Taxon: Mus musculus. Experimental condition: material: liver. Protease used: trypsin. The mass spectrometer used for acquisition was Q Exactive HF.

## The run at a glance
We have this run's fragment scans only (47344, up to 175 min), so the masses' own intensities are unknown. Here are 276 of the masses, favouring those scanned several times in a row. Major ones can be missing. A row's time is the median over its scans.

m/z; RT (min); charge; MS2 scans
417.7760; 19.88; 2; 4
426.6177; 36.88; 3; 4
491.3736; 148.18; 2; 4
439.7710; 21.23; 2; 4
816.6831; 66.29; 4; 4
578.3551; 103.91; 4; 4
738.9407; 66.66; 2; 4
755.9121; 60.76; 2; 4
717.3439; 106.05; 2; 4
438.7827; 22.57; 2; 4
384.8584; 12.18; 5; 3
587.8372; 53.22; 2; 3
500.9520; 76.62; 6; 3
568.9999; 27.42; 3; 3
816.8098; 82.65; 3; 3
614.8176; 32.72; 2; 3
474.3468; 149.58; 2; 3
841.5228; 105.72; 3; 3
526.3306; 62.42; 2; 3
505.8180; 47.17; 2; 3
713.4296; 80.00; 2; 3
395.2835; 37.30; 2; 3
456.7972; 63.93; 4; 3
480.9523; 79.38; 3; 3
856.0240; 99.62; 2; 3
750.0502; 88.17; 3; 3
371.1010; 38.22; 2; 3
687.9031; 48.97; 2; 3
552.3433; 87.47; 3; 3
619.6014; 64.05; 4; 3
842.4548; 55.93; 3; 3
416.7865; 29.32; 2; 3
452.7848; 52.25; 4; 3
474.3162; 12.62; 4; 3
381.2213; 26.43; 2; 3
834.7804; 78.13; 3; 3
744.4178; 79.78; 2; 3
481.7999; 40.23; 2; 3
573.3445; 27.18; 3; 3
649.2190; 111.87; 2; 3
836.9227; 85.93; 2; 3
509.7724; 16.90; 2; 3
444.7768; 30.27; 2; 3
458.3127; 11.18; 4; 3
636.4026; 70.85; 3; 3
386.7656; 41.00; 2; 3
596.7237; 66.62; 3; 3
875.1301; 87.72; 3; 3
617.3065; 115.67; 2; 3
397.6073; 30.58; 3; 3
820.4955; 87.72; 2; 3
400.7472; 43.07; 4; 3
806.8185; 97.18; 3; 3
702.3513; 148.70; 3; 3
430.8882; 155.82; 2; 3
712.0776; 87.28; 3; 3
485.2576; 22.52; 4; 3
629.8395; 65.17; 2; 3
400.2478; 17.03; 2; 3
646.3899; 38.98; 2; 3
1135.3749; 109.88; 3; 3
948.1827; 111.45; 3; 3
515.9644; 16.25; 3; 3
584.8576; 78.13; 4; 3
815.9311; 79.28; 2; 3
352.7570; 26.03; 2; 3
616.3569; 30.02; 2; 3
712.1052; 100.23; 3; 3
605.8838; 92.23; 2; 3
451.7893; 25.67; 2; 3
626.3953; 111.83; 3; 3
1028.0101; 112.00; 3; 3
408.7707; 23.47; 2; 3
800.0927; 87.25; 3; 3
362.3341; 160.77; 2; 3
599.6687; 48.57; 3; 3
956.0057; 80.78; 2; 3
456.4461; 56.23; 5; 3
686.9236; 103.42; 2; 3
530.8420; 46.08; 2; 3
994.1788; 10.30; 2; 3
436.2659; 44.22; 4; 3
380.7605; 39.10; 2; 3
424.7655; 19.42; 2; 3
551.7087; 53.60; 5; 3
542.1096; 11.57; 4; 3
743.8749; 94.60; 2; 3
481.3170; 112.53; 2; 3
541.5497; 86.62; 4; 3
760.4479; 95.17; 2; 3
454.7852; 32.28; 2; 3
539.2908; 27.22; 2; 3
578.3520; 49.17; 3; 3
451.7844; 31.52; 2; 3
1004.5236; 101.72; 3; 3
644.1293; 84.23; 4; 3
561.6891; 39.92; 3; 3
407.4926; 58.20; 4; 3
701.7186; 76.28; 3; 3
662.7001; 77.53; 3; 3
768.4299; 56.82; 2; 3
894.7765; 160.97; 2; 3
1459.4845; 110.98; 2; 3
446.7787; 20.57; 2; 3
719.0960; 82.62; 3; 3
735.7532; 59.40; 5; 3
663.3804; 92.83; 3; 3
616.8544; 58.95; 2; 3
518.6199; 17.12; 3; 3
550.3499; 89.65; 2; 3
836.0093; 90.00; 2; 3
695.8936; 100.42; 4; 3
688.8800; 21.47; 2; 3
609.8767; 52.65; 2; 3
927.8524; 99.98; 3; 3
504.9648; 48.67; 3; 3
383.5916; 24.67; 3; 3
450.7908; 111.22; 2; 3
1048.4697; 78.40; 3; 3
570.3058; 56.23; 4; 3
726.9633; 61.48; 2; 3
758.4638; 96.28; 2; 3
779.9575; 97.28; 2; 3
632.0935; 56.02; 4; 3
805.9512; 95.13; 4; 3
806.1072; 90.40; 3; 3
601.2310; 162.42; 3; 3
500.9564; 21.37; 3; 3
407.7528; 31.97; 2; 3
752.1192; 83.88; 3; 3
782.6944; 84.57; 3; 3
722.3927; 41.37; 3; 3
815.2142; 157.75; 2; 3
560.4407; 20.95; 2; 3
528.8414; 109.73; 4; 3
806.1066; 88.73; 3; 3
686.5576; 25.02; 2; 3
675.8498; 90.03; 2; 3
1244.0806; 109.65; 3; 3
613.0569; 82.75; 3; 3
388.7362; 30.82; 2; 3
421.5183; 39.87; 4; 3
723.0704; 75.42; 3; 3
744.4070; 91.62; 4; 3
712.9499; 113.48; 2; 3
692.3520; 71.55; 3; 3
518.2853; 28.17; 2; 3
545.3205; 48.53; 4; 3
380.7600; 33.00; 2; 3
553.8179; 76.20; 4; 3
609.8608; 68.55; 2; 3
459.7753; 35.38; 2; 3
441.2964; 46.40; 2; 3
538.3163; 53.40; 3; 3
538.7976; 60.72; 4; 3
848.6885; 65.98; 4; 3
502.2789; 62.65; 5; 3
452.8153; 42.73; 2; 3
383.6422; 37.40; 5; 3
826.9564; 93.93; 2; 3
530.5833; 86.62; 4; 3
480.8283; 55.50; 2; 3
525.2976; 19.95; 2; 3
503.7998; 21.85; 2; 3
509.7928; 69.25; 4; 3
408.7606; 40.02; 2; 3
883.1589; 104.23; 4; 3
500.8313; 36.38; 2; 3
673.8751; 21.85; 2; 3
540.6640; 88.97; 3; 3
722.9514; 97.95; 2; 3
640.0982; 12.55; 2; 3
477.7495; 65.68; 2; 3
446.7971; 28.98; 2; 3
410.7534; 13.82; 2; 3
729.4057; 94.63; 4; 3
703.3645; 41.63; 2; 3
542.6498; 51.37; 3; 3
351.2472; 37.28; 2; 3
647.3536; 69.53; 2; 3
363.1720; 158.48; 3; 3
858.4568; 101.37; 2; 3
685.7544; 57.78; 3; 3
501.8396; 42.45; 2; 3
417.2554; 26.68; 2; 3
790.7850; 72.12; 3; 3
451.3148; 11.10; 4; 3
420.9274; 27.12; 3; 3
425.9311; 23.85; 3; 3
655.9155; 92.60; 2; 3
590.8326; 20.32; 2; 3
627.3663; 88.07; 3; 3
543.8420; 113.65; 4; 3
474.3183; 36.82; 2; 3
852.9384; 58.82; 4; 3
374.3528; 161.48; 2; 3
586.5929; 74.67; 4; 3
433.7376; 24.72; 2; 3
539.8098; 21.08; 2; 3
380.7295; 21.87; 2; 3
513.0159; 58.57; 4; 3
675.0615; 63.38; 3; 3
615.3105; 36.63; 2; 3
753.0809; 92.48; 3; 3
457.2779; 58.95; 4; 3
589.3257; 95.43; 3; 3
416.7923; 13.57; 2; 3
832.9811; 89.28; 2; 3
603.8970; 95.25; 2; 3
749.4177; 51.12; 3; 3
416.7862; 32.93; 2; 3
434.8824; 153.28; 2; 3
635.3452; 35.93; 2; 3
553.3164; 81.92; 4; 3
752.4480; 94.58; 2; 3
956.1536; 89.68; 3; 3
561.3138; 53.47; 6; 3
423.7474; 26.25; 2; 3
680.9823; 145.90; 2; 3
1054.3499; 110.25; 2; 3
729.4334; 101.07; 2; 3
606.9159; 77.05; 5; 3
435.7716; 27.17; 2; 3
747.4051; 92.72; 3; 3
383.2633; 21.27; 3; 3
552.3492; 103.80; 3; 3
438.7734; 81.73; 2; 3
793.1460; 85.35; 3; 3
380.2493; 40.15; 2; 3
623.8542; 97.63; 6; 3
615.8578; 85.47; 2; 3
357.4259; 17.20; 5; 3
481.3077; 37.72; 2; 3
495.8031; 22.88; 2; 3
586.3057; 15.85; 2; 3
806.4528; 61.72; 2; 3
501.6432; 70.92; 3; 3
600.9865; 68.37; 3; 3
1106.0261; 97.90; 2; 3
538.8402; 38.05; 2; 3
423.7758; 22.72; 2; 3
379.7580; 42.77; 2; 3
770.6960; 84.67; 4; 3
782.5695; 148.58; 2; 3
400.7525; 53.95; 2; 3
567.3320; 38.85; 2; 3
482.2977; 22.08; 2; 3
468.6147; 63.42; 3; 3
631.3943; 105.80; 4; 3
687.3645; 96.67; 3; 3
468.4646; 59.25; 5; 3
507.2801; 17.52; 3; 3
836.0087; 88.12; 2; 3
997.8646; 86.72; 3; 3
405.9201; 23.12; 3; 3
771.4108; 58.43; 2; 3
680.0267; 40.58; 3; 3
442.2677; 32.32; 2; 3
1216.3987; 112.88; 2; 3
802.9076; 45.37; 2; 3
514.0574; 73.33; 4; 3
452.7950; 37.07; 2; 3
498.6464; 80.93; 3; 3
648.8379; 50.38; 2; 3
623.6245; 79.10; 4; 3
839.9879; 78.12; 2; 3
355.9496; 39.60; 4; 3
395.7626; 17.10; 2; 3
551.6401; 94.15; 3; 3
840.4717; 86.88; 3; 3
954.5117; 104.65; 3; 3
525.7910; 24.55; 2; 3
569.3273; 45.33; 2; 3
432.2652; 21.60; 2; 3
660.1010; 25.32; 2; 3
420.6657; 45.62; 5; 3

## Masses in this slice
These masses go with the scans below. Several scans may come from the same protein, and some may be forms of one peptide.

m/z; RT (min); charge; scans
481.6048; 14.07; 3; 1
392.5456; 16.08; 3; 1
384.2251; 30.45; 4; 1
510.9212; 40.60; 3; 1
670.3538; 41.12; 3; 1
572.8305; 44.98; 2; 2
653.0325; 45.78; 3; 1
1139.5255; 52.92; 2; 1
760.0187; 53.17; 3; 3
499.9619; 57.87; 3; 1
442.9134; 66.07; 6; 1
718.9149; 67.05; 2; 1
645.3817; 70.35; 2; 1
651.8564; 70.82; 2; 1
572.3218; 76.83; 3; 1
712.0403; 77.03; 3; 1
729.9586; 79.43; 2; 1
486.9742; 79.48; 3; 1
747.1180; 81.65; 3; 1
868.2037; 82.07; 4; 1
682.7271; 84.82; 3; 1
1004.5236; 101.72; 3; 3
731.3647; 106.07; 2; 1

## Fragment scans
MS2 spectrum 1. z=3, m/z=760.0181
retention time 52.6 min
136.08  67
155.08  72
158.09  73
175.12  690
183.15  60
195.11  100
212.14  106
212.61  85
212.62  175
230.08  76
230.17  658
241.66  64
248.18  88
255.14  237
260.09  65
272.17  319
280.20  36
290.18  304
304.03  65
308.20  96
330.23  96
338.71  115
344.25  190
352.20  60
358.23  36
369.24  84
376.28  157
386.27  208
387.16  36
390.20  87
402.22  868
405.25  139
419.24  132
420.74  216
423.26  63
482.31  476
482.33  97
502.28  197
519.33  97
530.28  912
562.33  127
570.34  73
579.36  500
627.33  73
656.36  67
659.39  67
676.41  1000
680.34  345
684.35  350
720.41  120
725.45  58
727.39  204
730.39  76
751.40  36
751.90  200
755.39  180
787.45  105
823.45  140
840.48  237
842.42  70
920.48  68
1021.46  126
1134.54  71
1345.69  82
Assigned peaks: 155.08 = int. PG, 158.09 = y1-NH3, 175.12 = y1, 195.11 = int. PP, 230.08 = int. DN, 230.17 = whole tag, 241.66 = y4^2, 255.14 = y2-NH3, 260.09 = int. SGD, 272.17 = y2, 290.18 = y5^2, 308.20 = int. PPL, 338.71 = y6^2, 402.22 = b2, 405.25 = int. PPPL, 482.31 = y4, 502.28 = a3, 530.28 = b3, 562.33 = y5-NH3, 579.36 = y5, 627.33 = b4, 656.36 = a5, 659.39 = y6-NH3, 676.41 = y6, 684.35 = b5, 727.39 = a6, 755.39 = b6, 787.45 = y7-H2O, 842.42 = b7, 920.48 = y8
Assignment: (tmt)-GDQPGASGDNDDDEPPPLPR 99%
Source protein: Membrane-associated progesterone receptor component 1 (Pgrmc1, O55022)
Likely interfering peptide: (tmt)-RLPEDLYNDR (2+, m/z 760.41): 680.34 = y5, 725.45 = b4, 840.48 = b5, 1021.46 = y8, 1134.54 = y9, 1345.69 = b9

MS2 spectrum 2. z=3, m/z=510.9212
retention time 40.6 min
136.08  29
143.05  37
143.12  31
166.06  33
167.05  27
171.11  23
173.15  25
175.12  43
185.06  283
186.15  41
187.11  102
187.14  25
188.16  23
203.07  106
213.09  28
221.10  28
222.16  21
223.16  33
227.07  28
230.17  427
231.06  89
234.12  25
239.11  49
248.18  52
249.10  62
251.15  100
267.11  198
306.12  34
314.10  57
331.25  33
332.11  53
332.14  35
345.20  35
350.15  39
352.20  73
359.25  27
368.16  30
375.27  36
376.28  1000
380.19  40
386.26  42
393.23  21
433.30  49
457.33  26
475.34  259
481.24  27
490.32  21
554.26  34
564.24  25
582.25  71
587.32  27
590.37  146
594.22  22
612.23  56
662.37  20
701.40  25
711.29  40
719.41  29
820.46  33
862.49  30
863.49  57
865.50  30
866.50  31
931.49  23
Assigned peaks: 203.07 = a2, 223.16 = int. LH-CO, 230.17 = whole tag, 231.06 = b2, 239.11 = int. HE-CO, 249.10 = int. HE-H2O, 251.15 = int. LH, 267.11 = int. HE, 314.10 = b3-H2O, 332.11 = b3, 350.15 = int. HET-H2O, 352.20 = int. TLH, 359.25 = y1-NH3, 368.16 = int. HET, 376.28 = y1, 380.19 = int. LHE, 457.33 = y2-H2O, 475.34 = y2, 481.24 = int. TLHE, 554.26 = a5, 564.24 = b5-H2O, 582.25 = b5, 590.37 = y3, 701.40 = y4-H2O, 711.29 = b6, 719.41 = y4, 820.46 = y5, 931.49 = y6-H2O
Assignment: DDTLHETEDVK(tmt) 99%
Source protein: Cytochrome b-c1 complex subunit 7 (Uqcrb, Q9D855)

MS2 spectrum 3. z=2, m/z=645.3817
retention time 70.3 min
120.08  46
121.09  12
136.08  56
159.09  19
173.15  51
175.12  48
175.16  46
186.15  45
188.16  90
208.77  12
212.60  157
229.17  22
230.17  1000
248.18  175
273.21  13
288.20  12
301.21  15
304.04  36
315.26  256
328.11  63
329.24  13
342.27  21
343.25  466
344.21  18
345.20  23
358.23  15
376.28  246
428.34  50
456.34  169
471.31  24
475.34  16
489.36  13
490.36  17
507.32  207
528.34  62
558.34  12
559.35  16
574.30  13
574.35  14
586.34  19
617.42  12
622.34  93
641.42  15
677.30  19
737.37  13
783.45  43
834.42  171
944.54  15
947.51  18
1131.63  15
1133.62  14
Assigned peaks: 230.17 = whole tag, 315.26 = a1, 328.11 = int. PDD, 343.25 = b1, 376.28 = y1, 428.34 = a2, 456.34 = b2, 507.32 = y2, 622.34 = y3, 737.37 = y4, 783.45 = b5, 834.42 = y5, 947.51 = y6
Assignment: (tmt)-LLPDDMK(tmt) 99%
Source protein: Long-chain-fatty-acid--CoA ligase 5 (Acsl5, Q8JZR0)

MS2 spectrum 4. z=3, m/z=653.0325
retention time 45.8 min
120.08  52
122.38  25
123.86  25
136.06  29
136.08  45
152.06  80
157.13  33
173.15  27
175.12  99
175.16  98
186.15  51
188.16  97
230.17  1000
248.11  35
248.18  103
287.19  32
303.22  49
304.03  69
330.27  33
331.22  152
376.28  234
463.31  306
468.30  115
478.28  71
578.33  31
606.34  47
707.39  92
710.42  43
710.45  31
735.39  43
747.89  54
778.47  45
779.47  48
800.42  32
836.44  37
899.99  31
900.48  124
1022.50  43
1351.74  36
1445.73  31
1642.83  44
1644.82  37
Assigned peaks: 120.08 = F immonium, 230.17 = whole tag, 303.22 = a1, 331.22 = b1, 376.28 = y1, 463.31 = y2, 468.30 = y4^2, 478.28 = b2, 578.33 = y3, 606.34 = b3, 707.39 = a4, 735.39 = b4, 747.89 = b9^2, 836.44 = b5, 1022.50 = b7, 1351.74 = y8
Assignment: (tmt)-TFQETADK(tmt)DSK(tmt) 99%
Source protein: Bile acid-CoA:amino acid N-acyltransferase (Baat, Q91X34)

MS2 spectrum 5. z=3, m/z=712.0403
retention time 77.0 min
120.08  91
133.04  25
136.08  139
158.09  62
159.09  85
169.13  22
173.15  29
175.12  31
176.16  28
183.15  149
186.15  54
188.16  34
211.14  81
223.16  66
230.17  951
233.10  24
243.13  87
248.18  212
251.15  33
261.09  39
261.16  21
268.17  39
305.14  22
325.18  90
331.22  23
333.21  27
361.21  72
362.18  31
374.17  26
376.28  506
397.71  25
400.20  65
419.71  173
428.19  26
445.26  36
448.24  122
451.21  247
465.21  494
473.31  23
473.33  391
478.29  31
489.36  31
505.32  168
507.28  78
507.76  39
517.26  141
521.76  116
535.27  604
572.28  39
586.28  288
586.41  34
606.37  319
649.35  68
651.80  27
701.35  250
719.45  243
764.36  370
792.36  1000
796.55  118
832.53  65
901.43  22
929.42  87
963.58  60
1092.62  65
Assigned peaks: 133.04 = C(cam) immonium, 223.16 = int. HI-CO, 230.17 = whole tag, 233.10 = int. EM-CO, 243.13 = int. IE, 251.15 = int. HI, 261.09 = int. EM, 333.21 = a1, 361.21 = b1, 374.17 = int. IEM, 376.28 = y1, 448.24 = b2, 465.21 = b6^2, 505.32 = y2, 507.28 = a3, 517.26 = b3-H2O, 521.76 = b7^2, 535.27 = b3, 586.28 = b8^2, 606.37 = y3, 651.80 = b9^2, 719.45 = y4, 764.36 = a5, 792.36 = b5, 832.53 = y5, 901.43 = a6, 929.42 = b6, 963.58 = y6, 1092.62 = y7
Assignment: (tmt)-MSSPC(cam)HIEMILTEK(tmt) 99%
Source protein: Large ribosomal subunit protein uL22 (Rpl17, Q9CPR4)

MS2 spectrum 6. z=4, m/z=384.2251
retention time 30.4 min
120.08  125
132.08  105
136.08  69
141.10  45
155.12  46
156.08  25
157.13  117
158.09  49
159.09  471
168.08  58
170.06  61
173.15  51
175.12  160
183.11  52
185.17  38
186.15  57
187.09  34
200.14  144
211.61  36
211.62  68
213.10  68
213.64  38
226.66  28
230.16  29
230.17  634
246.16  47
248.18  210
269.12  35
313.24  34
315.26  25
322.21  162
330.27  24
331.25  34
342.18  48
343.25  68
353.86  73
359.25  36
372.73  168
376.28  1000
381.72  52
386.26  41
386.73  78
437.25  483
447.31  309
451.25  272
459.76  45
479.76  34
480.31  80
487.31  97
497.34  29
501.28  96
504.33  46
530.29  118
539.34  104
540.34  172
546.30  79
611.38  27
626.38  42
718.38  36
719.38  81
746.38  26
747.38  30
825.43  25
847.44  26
Assigned peaks: 159.09 = W immonium, 230.17 = whole tag, 322.21 = b3^2, 330.27 = a1, 359.25 = y1-NH3, 376.28 = y1, 381.72 = y4^2, 386.73 = b4^2, 447.31 = y2, 451.25 = b5^2, 487.31 = b2, 626.38 = b3-NH3
Assignment: (tmt)-KEREEWAK(tmt) 65%; alternatively K(tmt)EREEWAK(tmt) 25%
The peaks do not settle the modification site.
Source protein: Cytochrome b-c1 complex subunit 7 (Uqcrb, Q9D855)

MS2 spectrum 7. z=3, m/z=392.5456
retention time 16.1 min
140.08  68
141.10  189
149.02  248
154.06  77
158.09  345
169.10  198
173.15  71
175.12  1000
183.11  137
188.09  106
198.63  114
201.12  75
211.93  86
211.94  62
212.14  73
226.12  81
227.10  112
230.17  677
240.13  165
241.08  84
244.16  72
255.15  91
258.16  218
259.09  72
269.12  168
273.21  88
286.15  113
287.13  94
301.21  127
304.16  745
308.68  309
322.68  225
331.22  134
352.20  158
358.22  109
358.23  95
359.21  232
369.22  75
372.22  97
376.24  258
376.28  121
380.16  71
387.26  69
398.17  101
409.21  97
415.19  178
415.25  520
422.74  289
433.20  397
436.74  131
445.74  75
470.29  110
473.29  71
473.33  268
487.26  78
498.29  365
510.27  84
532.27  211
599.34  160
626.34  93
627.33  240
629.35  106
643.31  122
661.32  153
Assigned peaks: 158.09 = y1-NH3, 175.12 = y1, 230.17 = whole tag, 241.08 = int. EE-H2O, 258.16 = b2^2, 259.09 = int. EE, 286.15 = y2-H2O, 287.13 = y2-NH3, 304.16 = y2, 322.68 = b3^2, 331.22 = a1, 359.21 = b1, 372.22 = b4^2, 409.21 = y6^2, 415.19 = y3-H2O, 433.20 = y3, 436.74 = b5^2, 498.29 = b2-NH3, 532.27 = y4, 626.34 = b3-H2O, 627.33 = b3-NH3, 643.31 = y5-H2O, 661.32 = y5
Assignment: (tmt)-EREVEER 99%
Source protein: Eukaryotic translation initiation factor 4B (Eif4b, Q8BGD9)

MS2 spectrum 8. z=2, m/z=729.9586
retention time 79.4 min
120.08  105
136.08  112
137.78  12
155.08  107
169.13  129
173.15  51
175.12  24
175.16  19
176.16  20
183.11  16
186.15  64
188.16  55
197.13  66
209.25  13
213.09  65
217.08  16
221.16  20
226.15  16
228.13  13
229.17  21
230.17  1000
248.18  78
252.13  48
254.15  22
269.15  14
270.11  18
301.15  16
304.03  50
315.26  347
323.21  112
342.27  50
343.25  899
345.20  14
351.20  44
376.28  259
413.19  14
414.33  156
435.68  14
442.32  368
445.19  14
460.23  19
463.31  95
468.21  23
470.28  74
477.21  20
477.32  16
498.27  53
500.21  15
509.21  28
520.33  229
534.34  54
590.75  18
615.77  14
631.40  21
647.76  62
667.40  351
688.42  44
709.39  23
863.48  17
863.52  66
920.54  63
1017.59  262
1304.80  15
Assigned peaks: 120.08 = F immonium, 155.08 = int. PG, 169.13 = int. VP-CO, 197.13 = int. VP, 230.17 = whole tag, 252.13 = int. PGP, 254.15 = int. VPG, 315.26 = a1, 343.25 = b1, 351.20 = int. VPGP, 376.28 = y1, 414.33 = a2, 442.32 = b2, 463.31 = y2, 498.27 = int. PGPVF, 520.33 = y3, 667.40 = y4, 863.52 = y6, 920.54 = y7, 1017.59 = y8
Assignment: (tmt)-LVPGPVFGSK(tmt) 99%
Source protein: Vesicular integral-membrane protein VIP36 (Lman2, Q9DBH5)

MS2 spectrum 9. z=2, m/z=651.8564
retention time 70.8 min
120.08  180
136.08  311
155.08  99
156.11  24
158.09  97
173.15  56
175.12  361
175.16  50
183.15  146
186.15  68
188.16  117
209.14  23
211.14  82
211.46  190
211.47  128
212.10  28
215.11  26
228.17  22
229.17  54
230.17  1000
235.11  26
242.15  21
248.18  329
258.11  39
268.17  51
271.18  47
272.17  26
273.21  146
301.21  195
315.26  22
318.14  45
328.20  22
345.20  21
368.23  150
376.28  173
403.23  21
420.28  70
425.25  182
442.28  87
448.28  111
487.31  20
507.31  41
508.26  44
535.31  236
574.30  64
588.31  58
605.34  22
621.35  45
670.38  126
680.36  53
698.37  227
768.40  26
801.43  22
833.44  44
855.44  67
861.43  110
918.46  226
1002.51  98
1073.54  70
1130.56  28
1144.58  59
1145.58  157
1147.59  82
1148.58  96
Assigned peaks: 120.08 = F immonium, 136.08 = Y immonium, 155.08 = int. GP, 158.09 = y1-NH3, 175.12 = y1, 183.15 = int. PL-CO, 211.14 = int. PL, 230.17 = whole tag, 235.11 = int. FS, 268.17 = int. GPL, 271.18 = y2-NH3, 273.21 = a1, 301.21 = b1, 318.14 = int. YGP, 368.23 = y3-NH3, 420.28 = a2, 425.25 = y4-NH3, 442.28 = y4, 448.28 = b2, 507.31 = a3, 535.31 = b3, 588.31 = y5-NH3, 605.34 = y5, 670.38 = a4, 680.36 = b4-H2O, 698.37 = b4, 768.40 = y6, 833.44 = a5, 855.44 = y7, 861.43 = b5, 918.46 = b6, 1002.51 = y8
Assignment: (tmt)-AFSYYGPLR 99%
Source protein: Serine/arginine-rich splicing factor 7 (Srsf7, Q8BL97)

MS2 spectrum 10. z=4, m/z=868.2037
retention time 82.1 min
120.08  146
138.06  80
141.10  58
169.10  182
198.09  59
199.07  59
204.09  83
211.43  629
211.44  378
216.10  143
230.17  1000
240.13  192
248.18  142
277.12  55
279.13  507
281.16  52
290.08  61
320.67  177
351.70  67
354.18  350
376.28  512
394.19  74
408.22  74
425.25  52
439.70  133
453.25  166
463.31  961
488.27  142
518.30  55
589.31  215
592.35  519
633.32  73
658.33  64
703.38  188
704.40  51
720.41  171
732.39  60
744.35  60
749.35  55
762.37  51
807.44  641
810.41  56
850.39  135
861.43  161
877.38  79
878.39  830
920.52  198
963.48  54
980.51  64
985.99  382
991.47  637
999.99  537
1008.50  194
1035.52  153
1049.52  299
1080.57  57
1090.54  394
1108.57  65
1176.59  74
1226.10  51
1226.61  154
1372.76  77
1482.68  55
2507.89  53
Assigned peaks: 120.08 = F immonium, 141.10 = int. PA-CO, 169.10 = int. PA, 198.09 = int. NT-H2O, 216.10 = int. NT, 230.17 = whole tag, 240.13 = int. PAA, 277.12 = int. FE, 290.08 = int. C(cam)E, 351.70 = y4-H2O^2, 354.18 = int. PAAN, 376.28 = y1, 453.25 = int. PAANV, 463.31 = y2, 488.27 = b3, 518.30 = int. C(cam)K(tmt), 589.31 = b4, 592.35 = y3, 633.32 = int. DC(cam)K(tmt), 703.38 = y4-NH3, 720.41 = y4, 732.39 = int. DC(cam)K(tmt)V, 749.35 = b5, 762.37 = int. EDC(cam)K(tmt), 807.44 = y5, 850.39 = a6, 878.39 = b6, 920.52 = y6, 963.48 = a7, 991.47 = b7, 999.99 = b13^2, 1049.52 = b14^2, 1090.54 = b8, 1226.10 = b18^2, 1372.76 = y11
Assignment: (tmt)-GSNTC(cam)ELVFEDC(cam)K(tmt)VPAANVLSQESK(tmt) 99%
Source protein: Isovaleryl-CoA dehydrogenase, mitochondrial (Ivd, Q9JHI5)

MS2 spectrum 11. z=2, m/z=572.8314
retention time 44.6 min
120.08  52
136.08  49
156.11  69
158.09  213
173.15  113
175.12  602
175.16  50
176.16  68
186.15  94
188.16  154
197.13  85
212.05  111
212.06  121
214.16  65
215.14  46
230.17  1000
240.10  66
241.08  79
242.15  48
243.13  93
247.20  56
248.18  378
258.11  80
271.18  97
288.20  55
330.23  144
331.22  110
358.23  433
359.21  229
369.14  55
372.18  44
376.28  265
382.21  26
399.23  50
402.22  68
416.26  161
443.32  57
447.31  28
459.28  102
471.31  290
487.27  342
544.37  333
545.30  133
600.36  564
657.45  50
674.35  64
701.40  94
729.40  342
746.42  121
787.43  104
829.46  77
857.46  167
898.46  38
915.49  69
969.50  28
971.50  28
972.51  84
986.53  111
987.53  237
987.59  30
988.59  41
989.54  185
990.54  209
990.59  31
Assigned peaks: 158.09 = y1-NH3, 175.12 = y1, 230.17 = whole tag, 271.18 = y2-NH3, 288.20 = y2, 330.23 = a1, 358.23 = b1, 372.18 = int. LEE, 399.23 = y3-NH3, 416.26 = y3, 443.32 = a2, 471.31 = b2, 545.30 = y4, 600.36 = b3, 674.35 = y5, 701.40 = a4, 729.40 = b4, 787.43 = y6, 829.46 = a5, 857.46 = b5
Assignment: (tmt)-QLEEQLR 99%
Source protein: Tropomyosin 1, alpha (Tpm1, Q8BP43)

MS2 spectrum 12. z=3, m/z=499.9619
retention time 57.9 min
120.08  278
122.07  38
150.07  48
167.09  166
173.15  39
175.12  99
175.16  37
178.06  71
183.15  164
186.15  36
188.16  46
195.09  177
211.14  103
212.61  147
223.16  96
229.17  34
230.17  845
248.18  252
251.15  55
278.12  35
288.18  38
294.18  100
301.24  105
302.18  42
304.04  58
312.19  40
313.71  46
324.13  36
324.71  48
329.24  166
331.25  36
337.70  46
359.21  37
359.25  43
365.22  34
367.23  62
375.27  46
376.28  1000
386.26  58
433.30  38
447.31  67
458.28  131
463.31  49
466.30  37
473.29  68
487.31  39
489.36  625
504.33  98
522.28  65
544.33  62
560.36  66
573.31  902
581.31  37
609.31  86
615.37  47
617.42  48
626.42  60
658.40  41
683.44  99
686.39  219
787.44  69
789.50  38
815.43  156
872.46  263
Assigned peaks: 167.09 = int. GH-CO, 195.09 = int. GH, 223.16 = int. HI-CO, 230.17 = whole tag, 251.15 = int. HI, 301.24 = a1, 313.71 = y3^2, 324.13 = int. EGH, 329.24 = b1, 359.25 = y1-NH3, 376.28 = y1, 458.28 = b2, 489.36 = y2, 573.31 = b3, 626.42 = y3, 658.40 = a4, 683.44 = y4, 686.39 = b4, 787.44 = a5, 815.43 = b5, 872.46 = b6
Assignment: (tmt)-VEDLEGHIK(tmt) 99%
Source protein: Early endosome antigen 1 (Eea1, Q8BL66)

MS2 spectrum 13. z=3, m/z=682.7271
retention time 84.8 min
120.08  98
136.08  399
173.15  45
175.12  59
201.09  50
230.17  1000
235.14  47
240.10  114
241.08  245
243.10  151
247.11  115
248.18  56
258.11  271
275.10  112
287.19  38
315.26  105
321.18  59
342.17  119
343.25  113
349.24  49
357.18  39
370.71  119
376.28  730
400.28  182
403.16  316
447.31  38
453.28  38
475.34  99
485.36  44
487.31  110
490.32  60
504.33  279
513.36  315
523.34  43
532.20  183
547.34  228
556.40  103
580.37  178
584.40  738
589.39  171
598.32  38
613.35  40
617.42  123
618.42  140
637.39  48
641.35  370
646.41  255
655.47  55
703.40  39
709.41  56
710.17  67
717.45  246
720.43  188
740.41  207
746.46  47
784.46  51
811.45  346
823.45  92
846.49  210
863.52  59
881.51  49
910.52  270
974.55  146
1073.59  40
Assigned peaks: 136.08 = Y immonium, 230.17 = whole tag, 287.19 = b1, 357.18 = int. QEV, 376.28 = y1, 504.33 = y2, 613.35 = a4, 617.42 = y3, 641.35 = b4, 740.41 = b5, 746.46 = y4, 811.45 = b6, 823.45 = y12-NH3^2, 910.52 = b7, 1073.59 = b8
Assignment: (tmt)-GPQEVAVYVQEIQK(tmt) 99%
Source protein: Early endosome antigen 1 (Eea1, Q8BL66)

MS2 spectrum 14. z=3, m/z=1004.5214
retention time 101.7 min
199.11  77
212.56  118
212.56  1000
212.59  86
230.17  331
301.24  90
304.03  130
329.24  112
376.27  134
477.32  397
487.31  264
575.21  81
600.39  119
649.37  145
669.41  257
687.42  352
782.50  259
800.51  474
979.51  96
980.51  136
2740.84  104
Assigned peaks: 230.17 = whole tag, 376.27 = y1, 487.31 = b3, 600.39 = b4, 669.41 = b5-H2O, 687.42 = b5
Assignment: (tmt)-LSGLSSSTSWEEVN(deam)C(cam)AVQDVVRK(tmt) at M+1 35%; alternatively (tmt)-LSGLSSSTSWEEVNC(cam)AVQ(deam)DVVRK(tmt) at M+1 15%; alternatively (tmt)-LSGLSSSTSWEEVNC(cam)AVQDVVRK(tmt) at M+2 5%; alternatively anything else 45%
The 1 Da shift has two readings: isotope or deamidation.
Source protein: Alpha-protein kinase 1 (Alpk1, Q9CXB8), if the peptide is right

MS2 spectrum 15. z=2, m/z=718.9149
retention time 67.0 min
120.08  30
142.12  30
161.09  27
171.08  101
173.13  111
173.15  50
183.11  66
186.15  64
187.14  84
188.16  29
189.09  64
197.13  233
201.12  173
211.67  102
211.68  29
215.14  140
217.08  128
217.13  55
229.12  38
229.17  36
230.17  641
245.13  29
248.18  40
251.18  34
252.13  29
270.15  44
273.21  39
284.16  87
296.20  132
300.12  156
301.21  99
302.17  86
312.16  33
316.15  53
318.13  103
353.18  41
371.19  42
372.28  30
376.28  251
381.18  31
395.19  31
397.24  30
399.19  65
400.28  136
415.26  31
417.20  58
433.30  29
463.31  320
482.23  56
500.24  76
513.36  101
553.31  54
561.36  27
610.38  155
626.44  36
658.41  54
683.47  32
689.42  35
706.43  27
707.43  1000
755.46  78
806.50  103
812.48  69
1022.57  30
Assigned peaks: 120.08 = F immonium, 161.09 = int. TS-CO, 171.08 = int. TS-H2O, 173.13 = int. TV-CO, 183.11 = int. TV-H2O, 187.14 = a2, 189.09 = int. TS, 197.13 = b2-H2O, 201.12 = int. TV, 215.14 = b2, 217.08 = int. SE, 217.13 = int. PF-CO, 229.12 = int. EV, 230.17 = whole tag, 245.13 = int. PF, 284.16 = int. TVT-H2O, 296.20 = b3-H2O, 300.12 = int. TSE-H2O, 302.17 = int. TVT, 316.15 = int. SEV, 318.13 = int. TSE, 376.28 = y1, 397.24 = b4-H2O, 415.26 = b4, 417.20 = int. VTSE, 463.31 = y2, 553.31 = y8-H2O^2, 610.38 = y3, 689.42 = y4-H2O, 707.43 = y4, 806.50 = y5, 1022.57 = y7
Assignment: ITVTSEVPFSK(tmt) 99%
Source protein: Large ribosomal subunit protein eL22 (Rpl22, P67984)

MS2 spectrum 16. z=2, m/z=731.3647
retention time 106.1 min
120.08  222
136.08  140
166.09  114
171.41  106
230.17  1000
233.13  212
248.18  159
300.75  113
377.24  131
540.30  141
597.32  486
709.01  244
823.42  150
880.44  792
Assigned peaks: 120.08 = F immonium, 136.08 = Y immonium, 166.09 = y1, 230.17 = whole tag, 377.24 = b1, 540.30 = b2, 597.32 = b3, 823.42 = b5, 880.44 = b6
Assignment: (tmt)-FYGPEGPYGVF 99%
Source protein: Membrane-associated progesterone receptor component 1 (Pgrmc1, O55022)

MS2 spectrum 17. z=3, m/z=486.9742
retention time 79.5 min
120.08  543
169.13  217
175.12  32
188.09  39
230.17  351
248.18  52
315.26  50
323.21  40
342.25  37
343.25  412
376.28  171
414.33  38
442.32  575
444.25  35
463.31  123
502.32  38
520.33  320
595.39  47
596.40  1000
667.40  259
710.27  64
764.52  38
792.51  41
Same neutral mass as scan 8, in a different charge state and at about the same time. The peaks in common include scan 8's b1, b2, y1, y2, y3 and y4.
Assigned peaks: 120.08 = F immonium, 230.17 = whole tag, 315.26 = a1, 343.25 = b1, 376.28 = y1, 414.33 = a2, 442.32 = b2, 463.31 = y2, 502.32 = y3-H2O, 520.33 = y3, 596.40 = b4, 667.40 = y4, 764.52 = a6, 792.51 = b6
Assignment: (tmt)-LVPGPVFGSK(tmt) 99%
Source protein: Vesicular integral-membrane protein VIP36 (Lman2, Q9DBH5)

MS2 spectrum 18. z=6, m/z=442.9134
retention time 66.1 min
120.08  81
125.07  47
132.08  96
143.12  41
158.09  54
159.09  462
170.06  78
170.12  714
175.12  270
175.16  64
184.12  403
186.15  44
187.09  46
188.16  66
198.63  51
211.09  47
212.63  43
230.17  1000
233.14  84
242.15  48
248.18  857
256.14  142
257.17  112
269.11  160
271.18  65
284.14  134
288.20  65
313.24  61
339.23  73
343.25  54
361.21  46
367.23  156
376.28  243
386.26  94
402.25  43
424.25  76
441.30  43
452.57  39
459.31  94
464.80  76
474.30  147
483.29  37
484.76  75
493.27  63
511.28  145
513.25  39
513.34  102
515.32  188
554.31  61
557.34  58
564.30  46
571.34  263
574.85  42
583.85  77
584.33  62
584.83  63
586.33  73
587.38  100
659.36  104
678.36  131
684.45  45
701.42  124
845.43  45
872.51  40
Assigned peaks: 158.09 = y1-NH3, 159.09 = W immonium, 175.12 = y1, 184.12 = b1^2, 212.63 = b2^2, 230.17 = whole tag, 256.14 = b3^2, 339.23 = a1, 367.23 = b1, 402.25 = y3, 424.25 = b2, 483.29 = a3, 493.27 = b3-H2O, 511.28 = b3, 701.42 = y5
Assignment: (tmt)-HGSWGSGLNMHTK(tmt)PWIRAR at M+3 55%; alternatively anything else 45%
Source protein: S-methylmethionine--homocysteine S-methyltransferase BHMT2 (Bhmt2, Q91WS4), if the peptide is right

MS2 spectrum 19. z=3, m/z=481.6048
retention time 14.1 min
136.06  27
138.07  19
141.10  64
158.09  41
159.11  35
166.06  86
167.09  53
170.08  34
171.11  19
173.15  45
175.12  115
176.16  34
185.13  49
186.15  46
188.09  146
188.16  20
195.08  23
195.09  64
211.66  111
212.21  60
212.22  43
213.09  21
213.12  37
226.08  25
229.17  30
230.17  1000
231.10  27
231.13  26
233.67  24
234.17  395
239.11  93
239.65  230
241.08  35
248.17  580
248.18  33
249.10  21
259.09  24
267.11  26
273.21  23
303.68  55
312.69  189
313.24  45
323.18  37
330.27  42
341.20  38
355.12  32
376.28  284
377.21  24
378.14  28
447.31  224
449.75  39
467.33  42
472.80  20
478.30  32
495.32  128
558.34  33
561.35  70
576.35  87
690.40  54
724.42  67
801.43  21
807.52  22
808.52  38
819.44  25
Assigned peaks: 230.17 = whole tag, 239.65 = b2-NH3^2, 248.17 = b2^2, 303.68 = b3-H2O^2, 312.69 = b3^2, 330.27 = a1, 376.28 = y1, 377.21 = b4^2, 447.31 = y2, 467.33 = a2, 478.30 = b2-NH3, 495.32 = b2, 558.34 = y3-H2O, 576.35 = y3, 690.40 = y4, 801.43 = y5-H2O, 819.44 = y5
Assignment: K(tmt)HEENEAK(tmt) 50%; alternatively (tmt)-KHEENEAK(tmt) 40%
The peaks do not settle the modification site.
Source protein: Early endosome antigen 1 (Eea1, Q8BL66)

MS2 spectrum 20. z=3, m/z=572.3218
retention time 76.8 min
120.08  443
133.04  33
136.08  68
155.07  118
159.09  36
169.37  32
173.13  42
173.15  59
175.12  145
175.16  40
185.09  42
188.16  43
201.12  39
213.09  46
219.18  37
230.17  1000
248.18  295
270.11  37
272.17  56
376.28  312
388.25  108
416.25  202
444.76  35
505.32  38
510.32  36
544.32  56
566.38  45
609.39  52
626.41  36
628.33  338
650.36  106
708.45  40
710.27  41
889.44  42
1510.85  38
Assigned peaks: 120.08 = F immonium, 159.09 = W immonium, 173.13 = int. TV-CO, 175.12 = y1, 185.09 = int. PD-CO, 201.12 = int. TV, 213.09 = int. PD, 230.17 = whole tag, 272.17 = y2, 388.25 = a1, 416.25 = b1, 510.32 = y4-NH3, 544.32 = y9^2, 609.39 = y5-NH3, 626.41 = y5, 628.33 = b3, 650.36 = y11^2, 708.45 = y6-NH3, 889.44 = b5
Assignment: (tmt)-WPDFNTVVVRPR 75%; alternatively anything else 25%
Source protein: Glycine N-acyltransferase-like protein (Gm4952, Q5FW57), if the peptide is right

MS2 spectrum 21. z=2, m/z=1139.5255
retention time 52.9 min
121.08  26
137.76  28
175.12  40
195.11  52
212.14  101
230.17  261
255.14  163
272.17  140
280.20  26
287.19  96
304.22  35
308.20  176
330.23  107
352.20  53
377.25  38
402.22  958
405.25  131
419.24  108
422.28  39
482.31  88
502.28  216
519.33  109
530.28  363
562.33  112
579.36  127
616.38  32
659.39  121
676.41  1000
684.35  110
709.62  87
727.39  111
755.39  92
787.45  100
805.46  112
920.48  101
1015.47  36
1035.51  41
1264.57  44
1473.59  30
The same neutral mass as scan 1, in a different charge state and at about the same time. Recurring here: that scan's b5, b6, y1, y2, y4, y5, y6 and y8.
Assigned peaks: 175.12 = y1, 195.11 = int. PP, 230.17 = whole tag, 255.14 = y2-NH3, 272.17 = y2, 287.19 = b1, 308.20 = int. PPL, 402.22 = b2, 405.25 = int. PPPL, 482.31 = y4, 502.28 = a3, 530.28 = b3, 562.33 = y5-NH3, 579.36 = y5, 659.39 = y6-NH3, 676.41 = y6, 684.35 = b5, 727.39 = a6, 755.39 = b6, 787.45 = y7-H2O, 805.46 = y7, 920.48 = y8, 1035.51 = y9, 1264.57 = y11, 1473.59 = b13
Assignment: (tmt)-GDQPGASGDNDDDEPPPLPR 99%
Source protein: Membrane-associated progesterone receptor component 1 (Pgrmc1, O55022)

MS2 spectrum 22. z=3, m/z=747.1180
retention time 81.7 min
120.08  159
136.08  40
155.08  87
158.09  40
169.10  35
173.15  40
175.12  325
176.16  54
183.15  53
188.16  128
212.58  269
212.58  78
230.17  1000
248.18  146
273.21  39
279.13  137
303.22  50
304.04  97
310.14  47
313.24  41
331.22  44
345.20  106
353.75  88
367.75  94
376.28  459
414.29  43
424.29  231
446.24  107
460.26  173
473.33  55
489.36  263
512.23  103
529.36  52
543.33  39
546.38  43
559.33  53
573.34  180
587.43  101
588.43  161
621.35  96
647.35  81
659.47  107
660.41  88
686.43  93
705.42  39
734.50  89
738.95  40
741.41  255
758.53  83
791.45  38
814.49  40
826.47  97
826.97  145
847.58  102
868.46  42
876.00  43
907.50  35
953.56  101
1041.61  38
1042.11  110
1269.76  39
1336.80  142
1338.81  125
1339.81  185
Assigned peaks: 230.17 = whole tag, 303.22 = a1, 331.22 = b1, 376.28 = y1, 460.26 = b2, 489.36 = y2, 512.23 = int. PGIED, 573.34 = b3, 588.43 = y3, 659.47 = y4, 686.43 = b4, 741.41 = b11^2, 758.53 = y5, 814.49 = b5, 826.47 = b13^2, 826.97 = b13^2+i, 876.00 = b14^2, 953.56 = b6-NH3, 1269.76 = y10
Assignment: (tmt)-TELLQRPGIEDVAVLK(tmt) 99%
Source protein: Early endosome antigen 1 (Eea1, Q8BL66)

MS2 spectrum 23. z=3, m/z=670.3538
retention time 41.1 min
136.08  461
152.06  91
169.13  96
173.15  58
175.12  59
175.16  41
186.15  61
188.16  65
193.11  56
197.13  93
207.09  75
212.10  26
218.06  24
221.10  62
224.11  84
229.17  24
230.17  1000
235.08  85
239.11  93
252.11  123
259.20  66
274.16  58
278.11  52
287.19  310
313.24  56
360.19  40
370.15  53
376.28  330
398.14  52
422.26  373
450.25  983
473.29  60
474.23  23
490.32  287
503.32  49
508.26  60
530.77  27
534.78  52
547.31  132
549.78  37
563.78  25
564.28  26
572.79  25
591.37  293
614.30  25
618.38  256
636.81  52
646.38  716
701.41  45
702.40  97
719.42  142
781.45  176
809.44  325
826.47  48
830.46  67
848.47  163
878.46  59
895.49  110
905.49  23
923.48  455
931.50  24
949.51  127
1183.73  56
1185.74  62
Assigned peaks: 136.08 = Y immonium, 169.13 = int. PV-CO, 197.13 = int. PV, 221.10 = int. HT-H2O, 224.11 = int. NH-CO, 230.17 = whole tag, 239.11 = int. HT, 252.11 = int. NH, 259.20 = a1, 278.11 = int. YN, 287.19 = b1, 360.19 = int. YPV, 376.28 = y1, 422.26 = a2, 450.25 = b2, 473.29 = y2-NH3, 474.23 = int. PVYN, 490.32 = y2, 530.77 = b7^2, 534.78 = y7-H2O^2, 547.31 = b3, 591.37 = y3, 618.38 = a4, 636.81 = b9-H2O^2, 646.38 = b4, 701.41 = y4-H2O, 702.40 = y4-NH3, 719.42 = y4, 781.45 = a5, 809.44 = b5, 830.46 = y5-H2O, 848.47 = y5, 895.49 = a6, 923.48 = b6, 931.50 = y6-H2O, 949.51 = y6
Assignment: (tmt)-GYPVYNHTEQTNK(tmt) 99%
Source protein: Glycine N-acyltransferase-like protein (Gm4952, Q5FW57)

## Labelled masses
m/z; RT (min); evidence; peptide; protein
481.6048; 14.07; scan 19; K(tmt)HEENEAK(tmt) (site uncertain); Eea1
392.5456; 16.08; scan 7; (tmt)-EREVEER; Eif4b
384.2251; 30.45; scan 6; (tmt)-KEREEWAK(tmt) (site uncertain); Uqcrb
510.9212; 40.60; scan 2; DDTLHETEDVK(tmt); Uqcrb
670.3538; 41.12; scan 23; (tmt)-GYPVYNHTEQTNK(tmt); Gm4952
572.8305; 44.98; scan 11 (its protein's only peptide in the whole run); (tmt)-QLEEQLR; Tpm1 (rests on one peptide)
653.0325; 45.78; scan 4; (tmt)-TFQETADK(tmt)DSK(tmt); Baat
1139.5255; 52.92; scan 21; (tmt)-GDQPGASGDNDDDEPPPLPR; Pgrmc1
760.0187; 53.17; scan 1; (tmt)-GDQPGASGDNDDDEPPPLPR; Pgrmc1
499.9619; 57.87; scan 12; (tmt)-VEDLEGHIK(tmt); Eea1
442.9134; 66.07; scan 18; (tmt)-HGSWGSGLNMHTK(tmt)PWIRAR at M+3 (uncertain); Bhmt2, if the peptide is right
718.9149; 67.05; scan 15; ITVTSEVPFSK(tmt); Rpl22
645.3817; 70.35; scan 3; (tmt)-LLPDDMK(tmt); Acsl5
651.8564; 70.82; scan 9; (tmt)-AFSYYGPLR; Srsf7
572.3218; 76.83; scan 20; (tmt)-WPDFNTVVVRPR (uncertain); Gm4952, if the peptide is right
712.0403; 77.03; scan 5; (tmt)-MSSPC(cam)HIEMILTEK(tmt); Rpl17
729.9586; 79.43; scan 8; (tmt)-LVPGPVFGSK(tmt); Lman2
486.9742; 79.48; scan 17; (tmt)-LVPGPVFGSK(tmt); Lman2
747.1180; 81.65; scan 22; (tmt)-TELLQRPGIEDVAVLK(tmt); Eea1
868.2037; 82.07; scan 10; (tmt)-GSNTC(cam)ELVFEDC(cam)K(tmt)VPAANVLSQESK(tmt); Ivd
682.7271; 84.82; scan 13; (tmt)-GPQEVAVYVQEIQK(tmt); Eea1
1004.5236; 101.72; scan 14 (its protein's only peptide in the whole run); (tmt)-LSGLSSSTSWEEVN(deam)C(cam)AVQDVVRK(tmt) at M+1 (only a guess); Alpk1, if the peptide is right (rests on one peptide)
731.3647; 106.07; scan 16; (tmt)-FYGPEGPYGVF; Pgrmc1

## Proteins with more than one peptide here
- Scans 1, 16 and 21: 2 peptides of Membrane-associated progesterone receptor component 1 (Pgrmc1, O55022). These scans cover residues 48-67 and 106-116 of its 195 residues.
- Scans 2 and 6: 2 peptides of Cytochrome b-c1 complex subunit 7 (Uqcrb, Q9D855). These scans cover residues 35-45 and 103-110 of its 111 residues.
- Scans 12, 13, 19 and 22: 4 peptides of Early endosome antigen 1 (Eea1, Q8BL66). These scans cover residues 212-227, 279-292, 725-733 and 1231-1238 of its 1411 residues.